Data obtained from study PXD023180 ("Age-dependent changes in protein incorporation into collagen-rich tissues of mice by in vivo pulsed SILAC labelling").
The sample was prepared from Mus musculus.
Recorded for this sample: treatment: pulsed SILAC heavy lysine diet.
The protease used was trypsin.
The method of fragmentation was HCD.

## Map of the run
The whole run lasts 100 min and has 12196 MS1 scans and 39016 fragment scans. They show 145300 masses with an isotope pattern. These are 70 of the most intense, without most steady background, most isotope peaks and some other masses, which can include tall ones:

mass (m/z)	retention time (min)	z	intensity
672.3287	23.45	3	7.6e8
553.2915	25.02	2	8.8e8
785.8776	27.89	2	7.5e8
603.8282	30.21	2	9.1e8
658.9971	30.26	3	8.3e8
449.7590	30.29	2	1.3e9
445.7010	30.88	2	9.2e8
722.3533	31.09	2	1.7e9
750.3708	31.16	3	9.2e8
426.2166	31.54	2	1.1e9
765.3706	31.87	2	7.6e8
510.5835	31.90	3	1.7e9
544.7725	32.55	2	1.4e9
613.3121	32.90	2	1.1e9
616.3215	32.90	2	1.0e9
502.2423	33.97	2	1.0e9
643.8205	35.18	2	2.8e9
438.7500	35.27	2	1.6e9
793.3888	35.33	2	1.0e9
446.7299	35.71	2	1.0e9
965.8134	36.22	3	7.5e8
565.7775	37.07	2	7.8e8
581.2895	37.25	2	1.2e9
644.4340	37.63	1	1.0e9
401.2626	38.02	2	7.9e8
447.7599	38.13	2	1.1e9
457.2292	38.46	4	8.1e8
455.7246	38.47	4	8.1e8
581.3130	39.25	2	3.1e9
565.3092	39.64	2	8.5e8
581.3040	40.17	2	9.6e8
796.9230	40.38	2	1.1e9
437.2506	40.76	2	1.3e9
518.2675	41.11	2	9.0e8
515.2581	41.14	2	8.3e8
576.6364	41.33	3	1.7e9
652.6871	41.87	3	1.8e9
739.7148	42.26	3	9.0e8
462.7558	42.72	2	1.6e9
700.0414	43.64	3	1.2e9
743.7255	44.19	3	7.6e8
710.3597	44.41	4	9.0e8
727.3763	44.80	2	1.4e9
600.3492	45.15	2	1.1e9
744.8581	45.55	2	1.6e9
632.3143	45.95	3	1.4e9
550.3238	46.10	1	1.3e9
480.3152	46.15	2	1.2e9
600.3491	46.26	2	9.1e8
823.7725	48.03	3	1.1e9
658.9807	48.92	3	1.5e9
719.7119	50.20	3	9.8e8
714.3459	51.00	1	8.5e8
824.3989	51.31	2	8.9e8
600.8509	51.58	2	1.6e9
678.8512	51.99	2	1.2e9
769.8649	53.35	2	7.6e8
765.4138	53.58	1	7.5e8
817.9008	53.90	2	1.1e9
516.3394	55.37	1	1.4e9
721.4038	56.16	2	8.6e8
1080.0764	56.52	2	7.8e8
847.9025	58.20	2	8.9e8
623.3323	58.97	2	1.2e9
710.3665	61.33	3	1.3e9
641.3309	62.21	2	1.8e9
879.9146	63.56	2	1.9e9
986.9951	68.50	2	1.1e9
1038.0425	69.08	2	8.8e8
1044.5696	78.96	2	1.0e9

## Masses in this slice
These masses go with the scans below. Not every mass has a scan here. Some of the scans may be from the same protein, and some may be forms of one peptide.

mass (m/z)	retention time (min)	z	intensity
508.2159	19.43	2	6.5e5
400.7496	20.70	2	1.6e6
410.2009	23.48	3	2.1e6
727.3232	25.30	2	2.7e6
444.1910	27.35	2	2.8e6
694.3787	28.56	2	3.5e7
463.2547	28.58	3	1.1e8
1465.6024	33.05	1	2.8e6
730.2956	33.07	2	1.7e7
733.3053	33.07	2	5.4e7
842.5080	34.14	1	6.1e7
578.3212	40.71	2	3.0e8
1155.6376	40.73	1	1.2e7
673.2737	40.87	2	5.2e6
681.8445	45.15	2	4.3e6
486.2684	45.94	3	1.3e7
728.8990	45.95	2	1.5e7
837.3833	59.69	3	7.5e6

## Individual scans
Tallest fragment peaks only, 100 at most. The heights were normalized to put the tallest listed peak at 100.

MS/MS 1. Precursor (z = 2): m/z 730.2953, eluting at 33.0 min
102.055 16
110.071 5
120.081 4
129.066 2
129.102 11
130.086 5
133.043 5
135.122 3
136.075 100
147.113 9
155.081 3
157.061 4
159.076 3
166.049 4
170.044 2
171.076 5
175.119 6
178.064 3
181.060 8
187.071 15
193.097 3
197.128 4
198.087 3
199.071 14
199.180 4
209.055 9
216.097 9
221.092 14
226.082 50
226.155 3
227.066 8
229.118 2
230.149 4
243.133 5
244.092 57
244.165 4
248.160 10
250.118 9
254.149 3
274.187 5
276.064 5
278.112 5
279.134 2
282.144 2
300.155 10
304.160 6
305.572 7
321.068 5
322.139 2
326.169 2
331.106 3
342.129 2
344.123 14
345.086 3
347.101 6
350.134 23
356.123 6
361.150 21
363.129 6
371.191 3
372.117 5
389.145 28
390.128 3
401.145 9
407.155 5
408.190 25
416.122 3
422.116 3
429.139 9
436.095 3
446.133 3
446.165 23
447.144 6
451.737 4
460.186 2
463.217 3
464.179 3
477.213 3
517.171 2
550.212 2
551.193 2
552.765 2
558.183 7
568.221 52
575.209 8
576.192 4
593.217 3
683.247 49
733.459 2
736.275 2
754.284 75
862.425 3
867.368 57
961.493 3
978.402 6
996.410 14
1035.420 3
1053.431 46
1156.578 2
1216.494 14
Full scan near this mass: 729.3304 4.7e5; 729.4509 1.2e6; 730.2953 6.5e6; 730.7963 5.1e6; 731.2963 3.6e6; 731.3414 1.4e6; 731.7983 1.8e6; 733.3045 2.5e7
Assignment: ENYGELADC[Carbamidomethyl]C[Carbamidomethyl]TK (confident, 99%)
Source protein: Albumin (Alb, P07724)
Ion assignments: 102.055 a1+ | 129.102 y1-H2O+ | 130.086 y1-NH3+ | 133.043 immonium C(cam) | 136.075 immonium Y | 147.113 y1+ | 159.076 int(GE-CO) | 187.071 int(GE) | 193.097 int(YG-CO) | 216.097 a2+ | 221.092 int(YG) | 226.082 b2-H2O+ | 227.066 b2-NH3+ | 230.149 y2-H2O+ | 243.133 int(EL) | 244.092 b2+ | 248.160 y2+ | 250.118 int(NY-CO) | 276.064 int(DC[Carbamidomethyl]) | 278.112 int(NY) | 282.144 int(GEL-H2O) | 300.155 int(GEL) | 321.068 int(C[Carbamidomethyl]C[Carbamidomethyl]) | 347.101 int(ADC[Carbamidomethyl]) | 350.134 int(YGE) | 371.191 int(GELA) | 389.145 b3-H2O+ | 390.128 b3-NH3+ | 407.155 b3+ | 408.190 y3+ | 422.116 int(C[Carbamidomethyl]C[Carbamidomethyl]T) | 436.095 int(DC[Carbamidomethyl]C[Carbamidomethyl]) | 446.165 b4-H2O+ | 460.186 int(LADC[Carbamidomethyl]) | 463.217 int(YGEL) | 464.179 b4+ | 550.212 y4-H2O+ | 551.193 y4-NH3+ | 568.221 y4+ | 575.209 b5-H2O+ | 576.192 b5-NH3+ | 593.217 b5+ | 683.247 y5+ | 736.275 y6-H2O+ | 754.284 y6+ | 867.368 y7+ | 978.402 y8-H2O+ | 996.410 y8+ | 1035.420 y9-H2O+ | 1053.431 y9+ | 1216.494 y10+

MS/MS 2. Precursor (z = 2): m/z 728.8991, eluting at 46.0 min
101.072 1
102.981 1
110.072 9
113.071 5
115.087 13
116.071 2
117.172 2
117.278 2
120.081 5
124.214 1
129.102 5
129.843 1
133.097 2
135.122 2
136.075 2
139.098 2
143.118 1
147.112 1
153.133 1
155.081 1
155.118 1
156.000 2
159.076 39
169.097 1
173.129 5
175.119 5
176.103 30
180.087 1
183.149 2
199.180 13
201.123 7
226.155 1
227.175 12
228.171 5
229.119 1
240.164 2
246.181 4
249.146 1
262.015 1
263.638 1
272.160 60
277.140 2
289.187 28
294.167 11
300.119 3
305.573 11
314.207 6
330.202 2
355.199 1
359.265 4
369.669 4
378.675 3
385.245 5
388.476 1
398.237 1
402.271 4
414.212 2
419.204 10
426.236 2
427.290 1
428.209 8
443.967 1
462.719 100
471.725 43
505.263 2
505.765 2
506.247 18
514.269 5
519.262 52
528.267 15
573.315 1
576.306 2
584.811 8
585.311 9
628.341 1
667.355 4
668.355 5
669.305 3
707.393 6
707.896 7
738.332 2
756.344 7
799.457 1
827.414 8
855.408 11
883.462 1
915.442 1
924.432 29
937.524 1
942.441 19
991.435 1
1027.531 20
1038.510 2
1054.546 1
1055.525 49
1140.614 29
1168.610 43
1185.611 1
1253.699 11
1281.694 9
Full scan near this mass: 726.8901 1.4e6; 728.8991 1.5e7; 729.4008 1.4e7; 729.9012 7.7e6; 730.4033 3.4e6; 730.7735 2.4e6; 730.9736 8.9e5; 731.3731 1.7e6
Assignment: RHPDYSVSLLLR[Deamidated] (probable, 90%)
Source protein: Albumin (Alb, P07724)
Ion assignments: 110.072 immonium H | 136.075 immonium Y | 159.076 y1-NH3+ | 173.129 int(SL-CO) | 176.103 y1+ | 199.180 int(LL-CO) | 201.123 int(SL) | 227.175 int(LL) | 272.160 y2-NH3+ | 277.140 b2-NH3+ | 289.187 y2+ | 294.167 b2+ | 314.207 int(SLL) | 369.669 b6-H2O++ | 378.675 b6++ | 385.245 y3-NH3+ | 402.271 y3+ | 419.204 b7-H2O++ | 427.290 int(SLLL) | 428.209 b7++ | 462.719 b8-H2O++ | 471.725 b8++ | 506.247 b4+ | 519.262 b9-H2O++ | 528.267 b9++ | 573.315 y10-H2O++ | 584.811 b10++ | 585.311 b10++ 13C | 669.305 b5+ | 738.332 b6-H2O+ | 756.344 b6+ | 827.414 a7+ | 855.408 b7+ | 924.432 b8-H2O+ | 942.441 b8+ | 1027.531 a9+ | 1055.525 b9+ | 1140.614 a10+ | 1168.610 b10+ | 1253.699 a11+ | 1281.694 b11+

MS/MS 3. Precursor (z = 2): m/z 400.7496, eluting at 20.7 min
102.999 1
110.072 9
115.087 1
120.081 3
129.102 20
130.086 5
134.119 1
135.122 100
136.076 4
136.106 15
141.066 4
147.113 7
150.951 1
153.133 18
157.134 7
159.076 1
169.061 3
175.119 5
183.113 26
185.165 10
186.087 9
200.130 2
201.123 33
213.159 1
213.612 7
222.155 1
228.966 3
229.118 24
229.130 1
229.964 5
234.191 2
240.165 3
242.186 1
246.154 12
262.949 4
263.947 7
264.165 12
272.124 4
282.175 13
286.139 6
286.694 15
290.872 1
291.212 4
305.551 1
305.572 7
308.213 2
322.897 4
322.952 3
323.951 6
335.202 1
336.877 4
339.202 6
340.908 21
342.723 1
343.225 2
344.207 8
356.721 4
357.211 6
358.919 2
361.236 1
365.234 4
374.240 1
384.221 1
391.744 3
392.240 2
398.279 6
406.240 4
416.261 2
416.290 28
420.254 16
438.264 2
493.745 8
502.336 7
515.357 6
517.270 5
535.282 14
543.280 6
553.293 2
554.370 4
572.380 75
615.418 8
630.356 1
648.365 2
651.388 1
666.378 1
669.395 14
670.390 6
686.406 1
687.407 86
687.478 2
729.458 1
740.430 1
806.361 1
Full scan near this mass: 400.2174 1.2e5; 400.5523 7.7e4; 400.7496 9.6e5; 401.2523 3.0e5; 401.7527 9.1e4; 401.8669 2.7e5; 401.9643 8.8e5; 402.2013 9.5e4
Assignment: LDGVK[Label:13C(6)]EK[Label:13C(6)] (confident, 99%)
Source protein: Albumin (Alb, P07724)
Ion assignments: 135.122 y1-H2O+ | 136.106 y1-NH3+ | 153.133 y1+ | 201.123 a2+ | 229.118 b2+ | 234.191 int(VK[Label:13C(6)]) | 264.165 y2-H2O+ | 272.124 int(DGV) | 282.175 y2+ | 286.139 b3+ | 286.694 y5++ | 291.212 int(GVK[Label:13C(6)]) | 335.202 y6-H2O++ | 344.207 y6++ | 391.744 p-H2O++ | 392.240 p-NH3++ | 398.279 y3-H2O+ | 406.240 int(DGVK[Label:13C(6)]) | 416.290 y3+ | 420.254 int(GVK[Label:13C(6)]E) | 515.357 y4+ | 554.370 y5-H2O+ | 572.380 y5+ | 630.356 b6-H2O+ | 648.365 b6+ | 669.395 y6-H2O+ | 687.407 y6+

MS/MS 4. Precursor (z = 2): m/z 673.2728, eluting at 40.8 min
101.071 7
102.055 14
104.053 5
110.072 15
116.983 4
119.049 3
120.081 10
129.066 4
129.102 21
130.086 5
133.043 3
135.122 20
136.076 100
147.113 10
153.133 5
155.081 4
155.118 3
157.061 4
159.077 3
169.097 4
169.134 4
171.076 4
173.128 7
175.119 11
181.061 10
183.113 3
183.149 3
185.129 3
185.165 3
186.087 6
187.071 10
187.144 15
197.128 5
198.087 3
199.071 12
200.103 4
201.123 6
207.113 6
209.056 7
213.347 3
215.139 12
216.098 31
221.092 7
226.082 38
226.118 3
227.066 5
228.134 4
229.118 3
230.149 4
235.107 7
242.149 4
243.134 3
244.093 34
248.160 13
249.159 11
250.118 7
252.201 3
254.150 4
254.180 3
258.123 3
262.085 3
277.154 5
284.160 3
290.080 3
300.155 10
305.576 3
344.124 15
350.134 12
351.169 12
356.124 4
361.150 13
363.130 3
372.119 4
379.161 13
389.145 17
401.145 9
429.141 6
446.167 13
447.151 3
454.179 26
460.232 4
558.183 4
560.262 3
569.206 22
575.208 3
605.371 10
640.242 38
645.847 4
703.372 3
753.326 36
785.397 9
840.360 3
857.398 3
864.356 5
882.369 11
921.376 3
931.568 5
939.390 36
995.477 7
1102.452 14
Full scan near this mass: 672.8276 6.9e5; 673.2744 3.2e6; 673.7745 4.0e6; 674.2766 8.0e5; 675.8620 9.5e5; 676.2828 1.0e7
Compared with scan 1, this peptide measures about 114.05 Da lighter. Recurring here: that scan's b2+, y1+ and y2+. Shifted by that mass: that scan's y4+ to 454.179, y5+ to 569.206, y6+ to 640.242, y7+ to 753.326, y8+ to 882.369.
Assignment: ENYGELADCCTK (confident, 99%)
Source protein: Albumin (Alb, P07724)
Ion assignments: 102.055 a1+ | 129.102 y1-H2O+ | 130.086 y1-NH3+ | 136.076 immonium Y | 147.113 y1+ | 159.077 int(GE-CO) | 185.129 int(LA) | 187.071 int(GE) | 215.139 int(EL-CO) | 216.098 a2+ | 221.092 int(YG) | 226.082 b2-H2O+ | 227.066 b2-NH3+ | 230.149 y2-H2O+ | 243.134 int(EL) | 244.093 b2+ | 248.160 y2+ | 290.080 int(ADC) | 300.155 int(GEL) | 350.134 int(YGE) | 351.169 y3+ | 379.161 a3+ | 389.145 b3-H2O+ | 446.167 b4-H2O+ | 447.151 b4-NH3+ | 454.179 y4+ | 569.206 y5+ | 575.208 b5-H2O+ | 640.242 y6+ | 753.326 y7+ | 864.356 y8-H2O+ | 882.369 y8+ | 921.376 y9-H2O+ | 939.390 y9+ | 1102.452 y10+

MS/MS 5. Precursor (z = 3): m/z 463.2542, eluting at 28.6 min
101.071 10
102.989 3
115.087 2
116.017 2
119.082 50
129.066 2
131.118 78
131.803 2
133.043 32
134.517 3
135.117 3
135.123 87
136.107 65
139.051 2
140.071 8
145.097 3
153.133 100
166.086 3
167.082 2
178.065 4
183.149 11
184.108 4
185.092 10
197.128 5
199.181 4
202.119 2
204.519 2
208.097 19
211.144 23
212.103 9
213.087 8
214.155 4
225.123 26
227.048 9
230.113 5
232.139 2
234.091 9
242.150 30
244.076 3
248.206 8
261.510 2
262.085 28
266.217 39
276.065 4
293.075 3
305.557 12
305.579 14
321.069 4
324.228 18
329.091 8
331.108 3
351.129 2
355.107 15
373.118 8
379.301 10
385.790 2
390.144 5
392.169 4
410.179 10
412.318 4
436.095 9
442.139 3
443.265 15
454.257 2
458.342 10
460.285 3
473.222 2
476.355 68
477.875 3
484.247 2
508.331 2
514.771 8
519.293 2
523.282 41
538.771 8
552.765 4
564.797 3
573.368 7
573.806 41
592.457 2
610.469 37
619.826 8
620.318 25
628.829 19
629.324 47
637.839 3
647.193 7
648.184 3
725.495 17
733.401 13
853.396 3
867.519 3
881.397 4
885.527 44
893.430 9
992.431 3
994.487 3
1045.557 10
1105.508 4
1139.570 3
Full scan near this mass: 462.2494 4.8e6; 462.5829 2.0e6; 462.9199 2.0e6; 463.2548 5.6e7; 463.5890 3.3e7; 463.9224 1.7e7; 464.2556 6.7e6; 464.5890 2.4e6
Assignment: LQTC[Carbamidomethyl]C[Carbamidomethyl]DK[Label:13C(6)]PLLK[Label:13C(6)] (confident, 99%)
Source protein: Albumin (Alb, P07724)
Ion assignments: 101.071 immonium Q | 133.043 immonium C(cam) | 135.123 y1-H2O+ | 136.107 y1-NH3+ | 153.133 y1+ | 183.149 int(PL-CO) | 202.119 int(QT-CO) | 211.144 int(PL) | 212.103 int(QT-H2O) | 214.155 a2+ | 225.123 b2-NH3+ | 230.113 int(QT) | 234.091 int(TC[Carbamidomethyl]-CO) | 242.150 b2+ | 244.076 int(TC[Carbamidomethyl]-H2O) | 248.206 y2-H2O+ | 262.085 int(TC[Carbamidomethyl]) | 266.217 y2+ | 276.065 int(C[Carbamidomethyl]D) | 293.075 int(C[Carbamidomethyl]C[Carbamidomethyl]-CO) | 321.069 int(C[Carbamidomethyl]C[Carbamidomethyl]) | 324.228 int(PLL) | 379.301 y3+ | 390.144 int(QTC[Carbamidomethyl]) | 410.179 int(C[Carbamidomethyl]DK[Label:13C(6)]) | 436.095 int(C[Carbamidomethyl]C[Carbamidomethyl]D) | 443.265 y7++ | 458.342 y4-H2O+ | 460.285 int(DK[Label:13C(6)]PL) | 476.355 y4+ | 514.771 y8-NH3++ | 523.282 y8++ | 552.765 b9-H2O++ | 564.797 y9-H2O++ | 573.806 y9++ | 610.469 y5+ | 628.829 y10-H2O++ | 629.324 y10-NH3++ | 637.839 y10++ | 725.495 y6+ | 867.519 y7-H2O+ | 885.527 y7+ | 992.431 b8-NH3+ | 1045.557 y8+ | 1105.508 b9-NH3+

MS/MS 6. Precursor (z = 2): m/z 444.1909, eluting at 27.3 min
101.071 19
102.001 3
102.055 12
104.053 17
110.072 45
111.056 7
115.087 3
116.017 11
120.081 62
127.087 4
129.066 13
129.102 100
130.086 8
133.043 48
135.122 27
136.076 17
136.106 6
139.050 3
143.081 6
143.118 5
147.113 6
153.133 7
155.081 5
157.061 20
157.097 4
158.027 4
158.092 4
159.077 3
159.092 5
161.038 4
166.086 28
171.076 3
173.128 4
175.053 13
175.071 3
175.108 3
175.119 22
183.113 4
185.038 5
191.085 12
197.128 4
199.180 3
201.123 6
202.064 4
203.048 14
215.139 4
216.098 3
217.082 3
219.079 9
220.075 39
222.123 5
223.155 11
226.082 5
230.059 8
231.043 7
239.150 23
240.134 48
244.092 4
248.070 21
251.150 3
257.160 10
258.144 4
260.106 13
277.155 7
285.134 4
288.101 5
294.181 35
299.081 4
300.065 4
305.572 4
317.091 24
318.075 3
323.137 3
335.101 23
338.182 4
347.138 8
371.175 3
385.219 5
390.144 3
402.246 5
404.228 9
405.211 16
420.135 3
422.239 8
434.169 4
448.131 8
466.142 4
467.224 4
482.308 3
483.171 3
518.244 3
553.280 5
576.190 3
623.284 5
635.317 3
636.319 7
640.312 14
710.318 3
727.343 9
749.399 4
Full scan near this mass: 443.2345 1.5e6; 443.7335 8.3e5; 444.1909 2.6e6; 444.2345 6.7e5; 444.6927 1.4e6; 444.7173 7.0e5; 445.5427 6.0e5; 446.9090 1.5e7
Assignment: C[Carbamidomethyl]SSMQKF (confident, 99%)
Source protein: Albumin (Alb, P07724)
Ion assignments: 101.071 immonium Q | 104.053 immonium M | 120.081 immonium F | 133.043 a1+ | 166.086 y1+ | 220.075 a2+ | 230.059 b2-H2O+ | 248.070 b2+ | 277.155 y2-NH3+ | 294.181 y2+ | 317.091 b3-H2O+ | 335.101 b3+ | 347.138 int(SMQ) | 404.228 y3-H2O+ | 405.211 y3-NH3+ | 422.239 y3+ | 434.169 int(SSMQ) | 448.131 b4-H2O+ | 466.142 b4+ | 553.280 y4+ | 576.190 b5-H2O+ | 623.284 y5-NH3+ | 640.312 y5+ | 710.318 y6-NH3+ | 727.343 y6+

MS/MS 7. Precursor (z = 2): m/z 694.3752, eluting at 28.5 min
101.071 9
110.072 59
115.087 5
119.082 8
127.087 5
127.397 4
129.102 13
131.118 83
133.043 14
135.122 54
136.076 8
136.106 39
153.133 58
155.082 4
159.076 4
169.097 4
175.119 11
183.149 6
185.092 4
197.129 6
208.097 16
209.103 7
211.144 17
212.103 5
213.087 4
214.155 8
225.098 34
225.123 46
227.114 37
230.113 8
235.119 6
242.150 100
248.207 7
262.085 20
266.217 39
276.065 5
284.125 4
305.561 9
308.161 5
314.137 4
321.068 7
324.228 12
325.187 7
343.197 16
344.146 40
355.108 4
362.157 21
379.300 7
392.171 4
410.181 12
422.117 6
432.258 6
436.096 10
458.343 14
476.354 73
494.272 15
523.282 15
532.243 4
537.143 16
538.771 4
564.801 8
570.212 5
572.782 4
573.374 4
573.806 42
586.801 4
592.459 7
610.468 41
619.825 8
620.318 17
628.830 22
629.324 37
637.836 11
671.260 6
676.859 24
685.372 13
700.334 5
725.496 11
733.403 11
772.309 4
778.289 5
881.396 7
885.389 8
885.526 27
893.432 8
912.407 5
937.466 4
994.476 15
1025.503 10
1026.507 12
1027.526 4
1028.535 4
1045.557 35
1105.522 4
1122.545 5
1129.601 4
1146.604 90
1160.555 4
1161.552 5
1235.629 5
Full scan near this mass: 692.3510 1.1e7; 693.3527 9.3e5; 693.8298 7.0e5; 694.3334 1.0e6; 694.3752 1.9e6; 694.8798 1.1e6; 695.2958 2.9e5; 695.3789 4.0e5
The same neutral mass as scan 5, at another charge and at about the same time. The peaks in common include scan 5's y4+, y5+, y6+, y7+, y8+, y8++, y9++ and y10++.
Assignment: LQTC[Carbamidomethyl]C[Carbamidomethyl]DK[Label:13C(6)]PLLK[Label:13C(6)] (confident, 99%)
Source protein: Albumin (Alb, P07724)
Ion assignments: 101.071 immonium Q | 133.043 immonium C(cam) | 135.122 y1-H2O+ | 136.106 y1-NH3+ | 153.133 y1+ | 183.149 int(PL-CO) | 211.144 int(PL) | 212.103 int(QT-H2O) | 214.155 a2+ | 225.123 b2-NH3+ | 230.113 int(QT) | 242.150 b2+ | 248.207 y2-H2O+ | 262.085 int(TC[Carbamidomethyl]) | 266.217 y2+ | 276.065 int(C[Carbamidomethyl]D) | 321.068 int(C[Carbamidomethyl]C[Carbamidomethyl]) | 324.228 int(PLL) | 325.187 b3-H2O+ | 343.197 b3+ | 379.300 y3+ | 410.181 int(C[Carbamidomethyl]DK[Label:13C(6)]) | 422.117 int(TC[Carbamidomethyl]C[Carbamidomethyl]) | 436.096 int(C[Carbamidomethyl]C[Carbamidomethyl]D) | 458.343 y4-H2O+ | 476.354 y4+ | 523.282 y8++ | 537.143 int(TC[Carbamidomethyl]C[Carbamidomethyl]D) | 564.801 y9-H2O++ | 570.212 int(C[Carbamidomethyl]C[Carbamidomethyl]DK[Label:13C(6)]) | 573.806 y9++ | 610.468 y5+ | 628.830 y10-H2O++ | 629.324 y10-NH3++ | 637.836 y10++ | 685.372 p-H2O++ | 725.496 y6+ | 778.289 b6+ | 885.526 y7+ | 912.407 b7+ | 1028.535 y8-NH3+ | 1045.557 y8+ | 1122.545 b9+ | 1146.604 y9+ | 1235.629 b10+

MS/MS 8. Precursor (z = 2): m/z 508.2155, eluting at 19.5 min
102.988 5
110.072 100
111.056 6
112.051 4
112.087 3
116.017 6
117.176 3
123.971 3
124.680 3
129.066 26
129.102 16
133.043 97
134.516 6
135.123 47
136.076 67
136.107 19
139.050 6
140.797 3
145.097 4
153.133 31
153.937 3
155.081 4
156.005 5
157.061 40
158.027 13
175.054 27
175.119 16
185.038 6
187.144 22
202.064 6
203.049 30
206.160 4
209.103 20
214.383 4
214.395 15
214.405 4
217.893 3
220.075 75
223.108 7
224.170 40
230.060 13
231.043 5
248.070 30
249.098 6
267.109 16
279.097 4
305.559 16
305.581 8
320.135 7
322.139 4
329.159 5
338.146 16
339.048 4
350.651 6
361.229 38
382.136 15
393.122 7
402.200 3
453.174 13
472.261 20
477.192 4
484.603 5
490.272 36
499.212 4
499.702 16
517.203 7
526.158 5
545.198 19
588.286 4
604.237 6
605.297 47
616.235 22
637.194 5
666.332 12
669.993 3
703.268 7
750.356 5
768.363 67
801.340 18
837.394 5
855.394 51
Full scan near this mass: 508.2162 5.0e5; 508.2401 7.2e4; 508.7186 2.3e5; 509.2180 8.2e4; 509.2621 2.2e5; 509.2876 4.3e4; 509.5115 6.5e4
Assignment: C[Carbamidomethyl]SYDEHAK[Label:13C(6)] (confident, 99%)
Source protein: Albumin (Alb, P07724)
Ion assignments: 110.072 immonium H | 133.043 a1+ | 135.123 y1-H2O+ | 136.076 immonium Y | 136.107 y1-NH3+ | 153.133 y1+ | 206.160 y2-H2O+ | 209.103 int(HA) | 220.075 a2+ | 224.170 y2+ | 230.060 b2-H2O+ | 248.070 b2+ | 249.098 int(EH-H2O) | 267.109 int(EH) | 279.097 int(YD) | 320.135 int(EHA-H2O) | 338.146 int(EHA) | 361.229 y3+ | 382.136 int(DEH) | 393.122 b3-H2O+ | 453.174 int(DEHA) | 472.261 y4-H2O+ | 490.272 y4+ | 499.212 p-H2O++ | 499.702 p-NH3++ | 526.158 b4+ | 545.198 int(YDEH) | 605.297 y5+ | 637.194 b5-H2O+ | 750.356 y6-H2O+ | 768.363 y6+ | 855.394 y7+

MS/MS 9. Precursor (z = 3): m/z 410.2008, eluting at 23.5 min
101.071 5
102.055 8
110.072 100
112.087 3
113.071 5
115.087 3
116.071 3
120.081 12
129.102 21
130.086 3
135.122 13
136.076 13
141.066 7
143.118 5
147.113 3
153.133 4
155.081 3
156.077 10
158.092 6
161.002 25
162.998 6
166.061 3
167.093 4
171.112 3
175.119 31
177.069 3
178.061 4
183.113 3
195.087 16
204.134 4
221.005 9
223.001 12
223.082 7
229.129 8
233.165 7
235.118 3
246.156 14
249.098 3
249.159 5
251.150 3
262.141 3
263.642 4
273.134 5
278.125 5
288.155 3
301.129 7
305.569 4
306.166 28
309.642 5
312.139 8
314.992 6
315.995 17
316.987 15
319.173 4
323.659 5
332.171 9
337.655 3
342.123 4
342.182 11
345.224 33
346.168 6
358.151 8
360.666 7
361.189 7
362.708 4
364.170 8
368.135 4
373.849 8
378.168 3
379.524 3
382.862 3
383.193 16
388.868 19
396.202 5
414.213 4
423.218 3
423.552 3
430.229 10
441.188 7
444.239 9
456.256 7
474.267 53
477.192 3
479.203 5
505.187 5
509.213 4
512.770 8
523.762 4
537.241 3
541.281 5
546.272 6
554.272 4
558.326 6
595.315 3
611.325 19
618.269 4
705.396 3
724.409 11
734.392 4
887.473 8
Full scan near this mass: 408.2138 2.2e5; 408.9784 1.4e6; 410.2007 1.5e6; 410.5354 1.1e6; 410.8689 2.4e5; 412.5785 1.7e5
Assignment: M[Oxidation]GHYLHEVAR (confident, 99%)
Source protein: Albumin (Alb, P07724)
Ion assignments: 102.055 immonium E | 110.072 immonium H | 112.087 immonium R-NH3 | 136.076 immonium Y | 141.066 b2-CH4SO+ | 143.118 int(VA-CO) | 158.092 y1-NH3+ | 167.093 int(GH-CO) | 171.112 int(VA) | 175.119 y1+ | 177.069 a2+ | 195.087 int(GH) | 229.129 y2-NH3+ | 246.156 y2+ | 251.150 int(LH) | 273.134 int(HY-CO) | 278.125 b3-CH4SO+ | 301.129 int(HY) | 306.166 y5++ | 309.642 b5++ | 342.123 b3+ | 342.182 y8+++ | 345.224 y3+ | 358.151 int(GHY) | 361.189 y9+++ | 362.708 y6++ | 378.168 b6++ | 388.868 p-CH4SO+++ | 414.213 int(HYL) | 441.188 b4-CH4SO+ | 444.239 y7++ | 456.256 y4-H2O+ | 474.267 y4+ | 477.192 a4+ | 505.187 b4+ | 512.770 y8++ | 541.281 y9++ | 554.272 b5-CH4SO+ | 611.325 y5+ | 618.269 b5+ | 724.409 y6+ | 887.473 y7+

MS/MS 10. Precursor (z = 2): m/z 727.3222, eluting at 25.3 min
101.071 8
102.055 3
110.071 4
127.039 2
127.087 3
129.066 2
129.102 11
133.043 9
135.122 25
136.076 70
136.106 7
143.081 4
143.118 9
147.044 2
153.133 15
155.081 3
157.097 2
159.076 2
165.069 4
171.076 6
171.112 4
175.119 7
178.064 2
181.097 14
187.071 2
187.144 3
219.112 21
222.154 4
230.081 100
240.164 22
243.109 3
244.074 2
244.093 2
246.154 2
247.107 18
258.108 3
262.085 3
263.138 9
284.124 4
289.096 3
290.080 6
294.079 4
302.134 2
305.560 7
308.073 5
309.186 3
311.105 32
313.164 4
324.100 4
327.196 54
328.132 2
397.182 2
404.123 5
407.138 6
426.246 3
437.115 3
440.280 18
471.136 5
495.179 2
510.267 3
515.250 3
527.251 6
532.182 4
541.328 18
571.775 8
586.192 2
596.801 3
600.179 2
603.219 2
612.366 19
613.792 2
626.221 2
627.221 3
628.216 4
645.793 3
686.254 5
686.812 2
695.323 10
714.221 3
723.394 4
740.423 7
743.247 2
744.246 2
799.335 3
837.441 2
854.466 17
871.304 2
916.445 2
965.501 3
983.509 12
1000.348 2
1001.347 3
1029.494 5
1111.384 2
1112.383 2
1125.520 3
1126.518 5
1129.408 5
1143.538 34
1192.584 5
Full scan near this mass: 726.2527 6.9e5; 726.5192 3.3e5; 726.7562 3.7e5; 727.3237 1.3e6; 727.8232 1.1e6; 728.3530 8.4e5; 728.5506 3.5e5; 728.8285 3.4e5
Assignment: YM[Oxidation]C[Carbamidomethyl]ENQATISSK[Label:13C(6)] (confident, 99%)
Source protein: Albumin (Alb, P07724)
Ion assignments: 101.071 immonium Q | 102.055 immonium E | 133.043 immonium C(cam) | 135.122 y1-H2O+ | 136.076 immonium Y | 136.106 y1-NH3+ | 153.133 y1+ | 222.154 y2-H2O+ | 240.164 y2+ | 243.109 int(NQ) | 244.093 int(EN) | 247.107 b2-CH4SO+ | 262.085 int(C[Carbamidomethyl]E-CO) | 290.080 int(C[Carbamidomethyl]E) | 308.073 int(M[Oxidation]C[Carbamidomethyl]) | 309.186 y3-H2O+ | 311.105 b2+ | 327.196 y3+ | 404.123 int(C[Carbamidomethyl]EN) | 407.138 b3-CH4SO+ | 437.115 int(M[Oxidation]C[Carbamidomethyl]E) | 440.280 y4+ | 471.136 b3+ | 532.182 int(C[Carbamidomethyl]ENQ) | 541.328 y5+ | 600.179 b4+ | 612.366 y6+ | 613.792 y11-CH4SO++ | 645.793 y11++ | 695.323 p-CH4SO++ | 714.221 b5+ | 723.394 y7-NH3+ | 740.423 y7+ | 837.441 y8-NH3+ | 854.466 y8+ | 965.501 y9-H2O+ | 983.509 y9+ | 1125.520 y10-H2O+ | 1126.518 y10-NH3+ | 1143.538 y10+

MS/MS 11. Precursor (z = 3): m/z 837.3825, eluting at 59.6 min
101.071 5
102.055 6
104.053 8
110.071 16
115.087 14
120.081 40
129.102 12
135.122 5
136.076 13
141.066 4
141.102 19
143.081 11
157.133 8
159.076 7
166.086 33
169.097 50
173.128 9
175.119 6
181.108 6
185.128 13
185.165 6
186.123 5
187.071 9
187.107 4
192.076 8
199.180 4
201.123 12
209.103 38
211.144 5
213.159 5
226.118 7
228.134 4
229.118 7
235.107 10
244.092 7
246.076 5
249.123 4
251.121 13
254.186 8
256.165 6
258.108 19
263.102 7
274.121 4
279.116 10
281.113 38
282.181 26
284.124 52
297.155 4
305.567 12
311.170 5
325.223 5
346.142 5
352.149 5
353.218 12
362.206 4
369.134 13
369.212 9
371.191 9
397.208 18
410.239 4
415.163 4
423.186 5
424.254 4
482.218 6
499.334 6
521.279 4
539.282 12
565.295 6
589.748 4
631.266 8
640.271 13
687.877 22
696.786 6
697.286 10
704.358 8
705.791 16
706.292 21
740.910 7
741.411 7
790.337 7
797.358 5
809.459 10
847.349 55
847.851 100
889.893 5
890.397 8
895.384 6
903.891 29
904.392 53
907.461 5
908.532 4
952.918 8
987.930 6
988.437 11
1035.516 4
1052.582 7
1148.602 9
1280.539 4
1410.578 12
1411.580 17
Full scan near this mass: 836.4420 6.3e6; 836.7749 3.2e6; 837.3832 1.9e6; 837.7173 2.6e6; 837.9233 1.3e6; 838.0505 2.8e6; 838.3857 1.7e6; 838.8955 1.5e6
Assignment: AHC[Carbamidomethyl]LSEVEHDTMPADLPAIAADF (confident, 99%)
Source protein: Albumin (Alb, P07724)
Ion assignments: 102.055 immonium E | 104.053 immonium M | 110.071 immonium H | 120.081 immonium F | 166.086 y1+ | 181.108 a2+ | 209.103 b2+ | 256.165 int(AIA) | 258.108 int(AAD) | 263.102 y2-H2O+ | 281.113 y2+ | 282.181 int(LPA) | 284.124 int(PAD) | 352.149 y3+ | 353.218 int(PAIA) | 369.134 b3+ | 371.191 int(IAAD) | 397.208 int(PADL) | 415.163 int(MPAD) | 423.186 y4+ | 424.254 int(PAIAA) | 482.218 b4+ | 539.282 int(PAIAAD) | 565.295 int(PADLPA) | 589.748 b10++ | 631.266 b11-H2O++ | 640.271 b11++ | 696.786 b12-H2O++ | 697.286 b12-H2O++ 13C | 704.358 y7+ | 705.791 b12++ | 706.292 b12++ 13C | 797.358 b7+ | 847.349 b15++ | 847.851 b15++ 13C | 903.891 b16++ | 904.392 b16++ 13C | 987.930 b18++ | 988.437 b18++ 13C | 1410.578 b12+ | 1411.580 b12+ 13C

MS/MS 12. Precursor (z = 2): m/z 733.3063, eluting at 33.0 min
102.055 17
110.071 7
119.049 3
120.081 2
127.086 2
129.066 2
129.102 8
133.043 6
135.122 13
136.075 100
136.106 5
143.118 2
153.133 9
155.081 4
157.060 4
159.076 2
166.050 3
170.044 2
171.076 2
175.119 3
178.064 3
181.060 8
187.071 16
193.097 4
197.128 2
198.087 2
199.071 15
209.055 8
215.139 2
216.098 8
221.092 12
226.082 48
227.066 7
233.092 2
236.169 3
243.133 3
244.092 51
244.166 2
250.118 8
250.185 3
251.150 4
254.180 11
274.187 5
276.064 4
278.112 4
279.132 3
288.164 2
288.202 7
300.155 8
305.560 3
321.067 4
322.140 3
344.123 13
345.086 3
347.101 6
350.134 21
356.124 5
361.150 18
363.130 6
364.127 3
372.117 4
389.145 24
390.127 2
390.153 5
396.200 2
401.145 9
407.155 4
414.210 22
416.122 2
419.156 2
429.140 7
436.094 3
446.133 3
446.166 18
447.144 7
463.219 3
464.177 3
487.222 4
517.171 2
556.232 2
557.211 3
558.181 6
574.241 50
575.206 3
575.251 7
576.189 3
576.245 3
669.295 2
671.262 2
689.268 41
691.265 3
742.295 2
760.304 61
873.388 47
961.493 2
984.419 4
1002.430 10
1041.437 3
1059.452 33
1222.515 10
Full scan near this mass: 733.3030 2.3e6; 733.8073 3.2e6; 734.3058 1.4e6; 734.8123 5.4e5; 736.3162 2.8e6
Against scan 1, the neutral mass is about 6.02 Da heavier. Recurring here: scan 1's b2+, b3+ and b4+. Moved by the same mass: that scan's y1+ to 153.133, y2+ to 254.180, y3+ to 414.210, y4+ to 574.241, y5+ to 689.268.
Assignment: ENYGELADC[Carbamidomethyl]C[Carbamidomethyl]TK[Label:13C(6)] (confident, 99%)
Source protein: Albumin (Alb, P07724)
Ion assignments: 102.055 a1+ | 133.043 immonium C(cam) | 135.122 y1-H2O+ | 136.075 immonium Y | 136.106 y1-NH3+ | 153.133 y1+ | 159.076 int(GE-CO) | 187.071 int(GE) | 193.097 int(YG-CO) | 215.139 int(EL-CO) | 216.098 a2+ | 221.092 int(YG) | 226.082 b2-H2O+ | 227.066 b2-NH3+ | 236.169 y2-H2O+ | 243.133 int(EL) | 244.092 b2+ | 250.118 int(NY-CO) | 254.180 y2+ | 276.064 int(DC[Carbamidomethyl]) | 278.112 int(NY) | 300.155 int(GEL) | 321.067 int(C[Carbamidomethyl]C[Carbamidomethyl]) | 347.101 int(ADC[Carbamidomethyl]) | 350.134 int(YGE) | 389.145 b3-H2O+ | 390.127 b3-NH3+ | 396.200 y3-H2O+ | 407.155 b3+ | 414.210 y3+ | 436.094 int(DC[Carbamidomethyl]C[Carbamidomethyl]) | 446.166 b4-H2O+ | 463.219 int(YGEL) | 464.177 b4+ | 556.232 y4-H2O+ | 557.211 y4-NH3+ | 574.241 y4+ | 575.206 b5-H2O+ | 576.189 b5-NH3+ | 671.262 y5-H2O+ | 689.268 y5+ | 742.295 y6-H2O+ | 760.304 y6+ | 873.388 y7+ | 984.419 y8-H2O+ | 1002.430 y8+ | 1041.437 y9-H2O+ | 1059.452 y9+ | 1222.515 y10+

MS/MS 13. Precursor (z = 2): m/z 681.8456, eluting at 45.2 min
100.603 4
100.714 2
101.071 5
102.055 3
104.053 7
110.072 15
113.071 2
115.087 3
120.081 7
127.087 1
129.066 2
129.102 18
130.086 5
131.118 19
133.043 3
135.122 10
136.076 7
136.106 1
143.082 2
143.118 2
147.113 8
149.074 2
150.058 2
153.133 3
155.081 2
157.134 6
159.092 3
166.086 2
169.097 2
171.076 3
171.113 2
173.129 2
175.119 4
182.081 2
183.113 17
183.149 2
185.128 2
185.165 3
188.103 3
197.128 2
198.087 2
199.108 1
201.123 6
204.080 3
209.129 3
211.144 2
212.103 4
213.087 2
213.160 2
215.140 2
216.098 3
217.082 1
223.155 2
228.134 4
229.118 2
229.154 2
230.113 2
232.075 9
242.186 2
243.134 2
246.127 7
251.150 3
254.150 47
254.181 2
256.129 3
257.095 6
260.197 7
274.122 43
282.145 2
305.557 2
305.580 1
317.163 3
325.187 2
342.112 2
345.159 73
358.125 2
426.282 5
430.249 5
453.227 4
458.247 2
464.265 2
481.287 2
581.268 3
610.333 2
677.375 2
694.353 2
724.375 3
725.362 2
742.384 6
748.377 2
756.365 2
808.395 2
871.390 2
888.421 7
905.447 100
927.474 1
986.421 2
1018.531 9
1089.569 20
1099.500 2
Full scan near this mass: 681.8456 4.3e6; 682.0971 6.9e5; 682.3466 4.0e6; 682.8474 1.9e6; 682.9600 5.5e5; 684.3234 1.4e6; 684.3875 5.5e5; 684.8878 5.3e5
Assignment: LC[Carbamidomethyl]AIPNLRENY (confident, 99%)
Source protein: Albumin (Alb, P07724)
Ion assignments: 102.055 immonium E | 133.043 immonium C(cam) | 136.076 immonium Y | 157.134 int(AI-CO) | 182.081 y1+ | 183.149 int(IP-CO) | 185.128 int(AI) | 204.080 int(C[Carbamidomethyl]A-CO) | 211.144 int(IP) | 212.103 int(PN) | 228.134 int(NL) | 232.075 int(C[Carbamidomethyl]A) | 246.127 a2+ | 274.122 b2+ | 317.163 a3+ | 325.187 int(IPN) | 345.159 b3+ | 430.249 a4+ | 453.227 y7++ | 458.247 b4+ | 481.287 int(PNLR) | 581.268 y4+ | 610.333 int(PNLRE) | 694.353 y5+ | 724.375 int(PNLREN) | 808.395 y6+ | 888.421 y7-NH3+ | 905.447 y7+ | 1018.531 y8+ | 1089.569 y9+

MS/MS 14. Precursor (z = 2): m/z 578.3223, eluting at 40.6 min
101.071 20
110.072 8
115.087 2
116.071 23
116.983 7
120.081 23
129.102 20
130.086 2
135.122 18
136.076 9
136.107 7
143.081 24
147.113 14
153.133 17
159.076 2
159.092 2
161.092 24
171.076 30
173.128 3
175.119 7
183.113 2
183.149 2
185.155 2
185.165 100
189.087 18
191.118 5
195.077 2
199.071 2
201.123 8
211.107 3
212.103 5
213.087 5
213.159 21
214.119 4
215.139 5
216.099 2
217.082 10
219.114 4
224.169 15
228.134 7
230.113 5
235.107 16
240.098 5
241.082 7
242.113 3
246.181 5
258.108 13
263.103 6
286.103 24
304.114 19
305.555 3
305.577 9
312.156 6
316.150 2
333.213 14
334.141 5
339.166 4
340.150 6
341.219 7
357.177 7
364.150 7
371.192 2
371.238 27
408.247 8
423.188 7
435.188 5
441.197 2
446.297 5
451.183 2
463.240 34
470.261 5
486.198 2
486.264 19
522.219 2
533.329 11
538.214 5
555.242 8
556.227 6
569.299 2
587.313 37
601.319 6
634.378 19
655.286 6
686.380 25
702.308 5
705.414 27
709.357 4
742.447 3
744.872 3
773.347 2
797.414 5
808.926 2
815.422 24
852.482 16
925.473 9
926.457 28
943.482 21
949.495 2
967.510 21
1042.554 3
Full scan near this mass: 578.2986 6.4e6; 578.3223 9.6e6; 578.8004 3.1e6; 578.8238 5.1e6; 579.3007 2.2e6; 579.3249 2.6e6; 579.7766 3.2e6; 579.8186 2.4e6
Assignment: LVQEVTDFAK[Label:13C(6)] (confident, 99%)
Source protein: Albumin (Alb, P07724)
Ion assignments: 101.071 immonium Q | 120.081 immonium F | 135.122 y1-H2O+ | 136.107 y1-NH3+ | 153.133 y1+ | 185.165 a2+ | 213.159 b2+ | 224.169 y2+ | 316.150 int(VTD) | 334.141 int(DFA) | 339.166 int(VQE-H2O) | 341.219 b3+ | 357.177 int(VQE) | 364.150 int(TDF) | 371.238 y3+ | 435.188 int(TDFA) | 463.240 y8-H2O++ | 470.261 b4+ | 486.264 y4+ | 569.299 y5-H2O+ | 587.313 y5+ | 686.380 y6+ | 797.414 y7-H2O+ | 815.422 y7+ | 925.473 y8-H2O+ | 926.457 y8-NH3+ | 943.482 y8+ | 1042.554 y9+

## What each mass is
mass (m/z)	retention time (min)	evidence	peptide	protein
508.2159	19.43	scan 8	C[Carbamidomethyl]SYDEHAK[Label:13C(6)]	Alb
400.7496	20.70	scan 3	LDGVK[Label:13C(6)]EK[Label:13C(6)]	Alb
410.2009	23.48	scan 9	M[Oxidation]GHYLHEVAR	Alb
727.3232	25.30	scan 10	YM[Oxidation]C[Carbamidomethyl]ENQATISSK[Label:13C(6)]	Alb
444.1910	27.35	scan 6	C[Carbamidomethyl]SSMQKF	Alb
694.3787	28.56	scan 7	LQTC[Carbamidomethyl]C[Carbamidomethyl]DK[Label:13C(6)]PLLK[Label:13C(6)]	Alb
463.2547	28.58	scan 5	LQTC[Carbamidomethyl]C[Carbamidomethyl]DK[Label:13C(6)]PLLK[Label:13C(6)]	Alb
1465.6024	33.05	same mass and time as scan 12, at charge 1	ENYGELADC[Carbamidomethyl]C[Carbamidomethyl]TK[Label:13C(6)]	Alb
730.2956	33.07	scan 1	ENYGELADC[Carbamidomethyl]C[Carbamidomethyl]TK	Alb
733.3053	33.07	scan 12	ENYGELADC[Carbamidomethyl]C[Carbamidomethyl]TK[Label:13C(6)]	Alb
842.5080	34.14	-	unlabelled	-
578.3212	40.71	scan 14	LVQEVTDFAK[Label:13C(6)]	Alb
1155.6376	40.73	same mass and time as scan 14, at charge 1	LVQEVTDFAK[Label:13C(6)]	Alb
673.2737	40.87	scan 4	ENYGELADCCTK	Alb
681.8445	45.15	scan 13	LC[Carbamidomethyl]AIPNLRENY	Alb
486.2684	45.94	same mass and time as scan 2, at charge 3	RHPDYSVSLLLR[Deamidated]	Alb
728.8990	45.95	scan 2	RHPDYSVSLLLR[Deamidated]	Alb
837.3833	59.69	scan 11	AHC[Carbamidomethyl]LSEVEHDTMPADLPAIAADF	Alb

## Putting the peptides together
- Scans 1, 2, 3, 4, 5, 6, 7, 8, 9, 10, 11, 12, 13 and 14: 11 peptides of Albumin (Alb, P07724). These scans cover residues 58-75, 98-117, 159-168, 206-212, 224-230, 287-309, 311-333 and 361-372 of its 608 residues.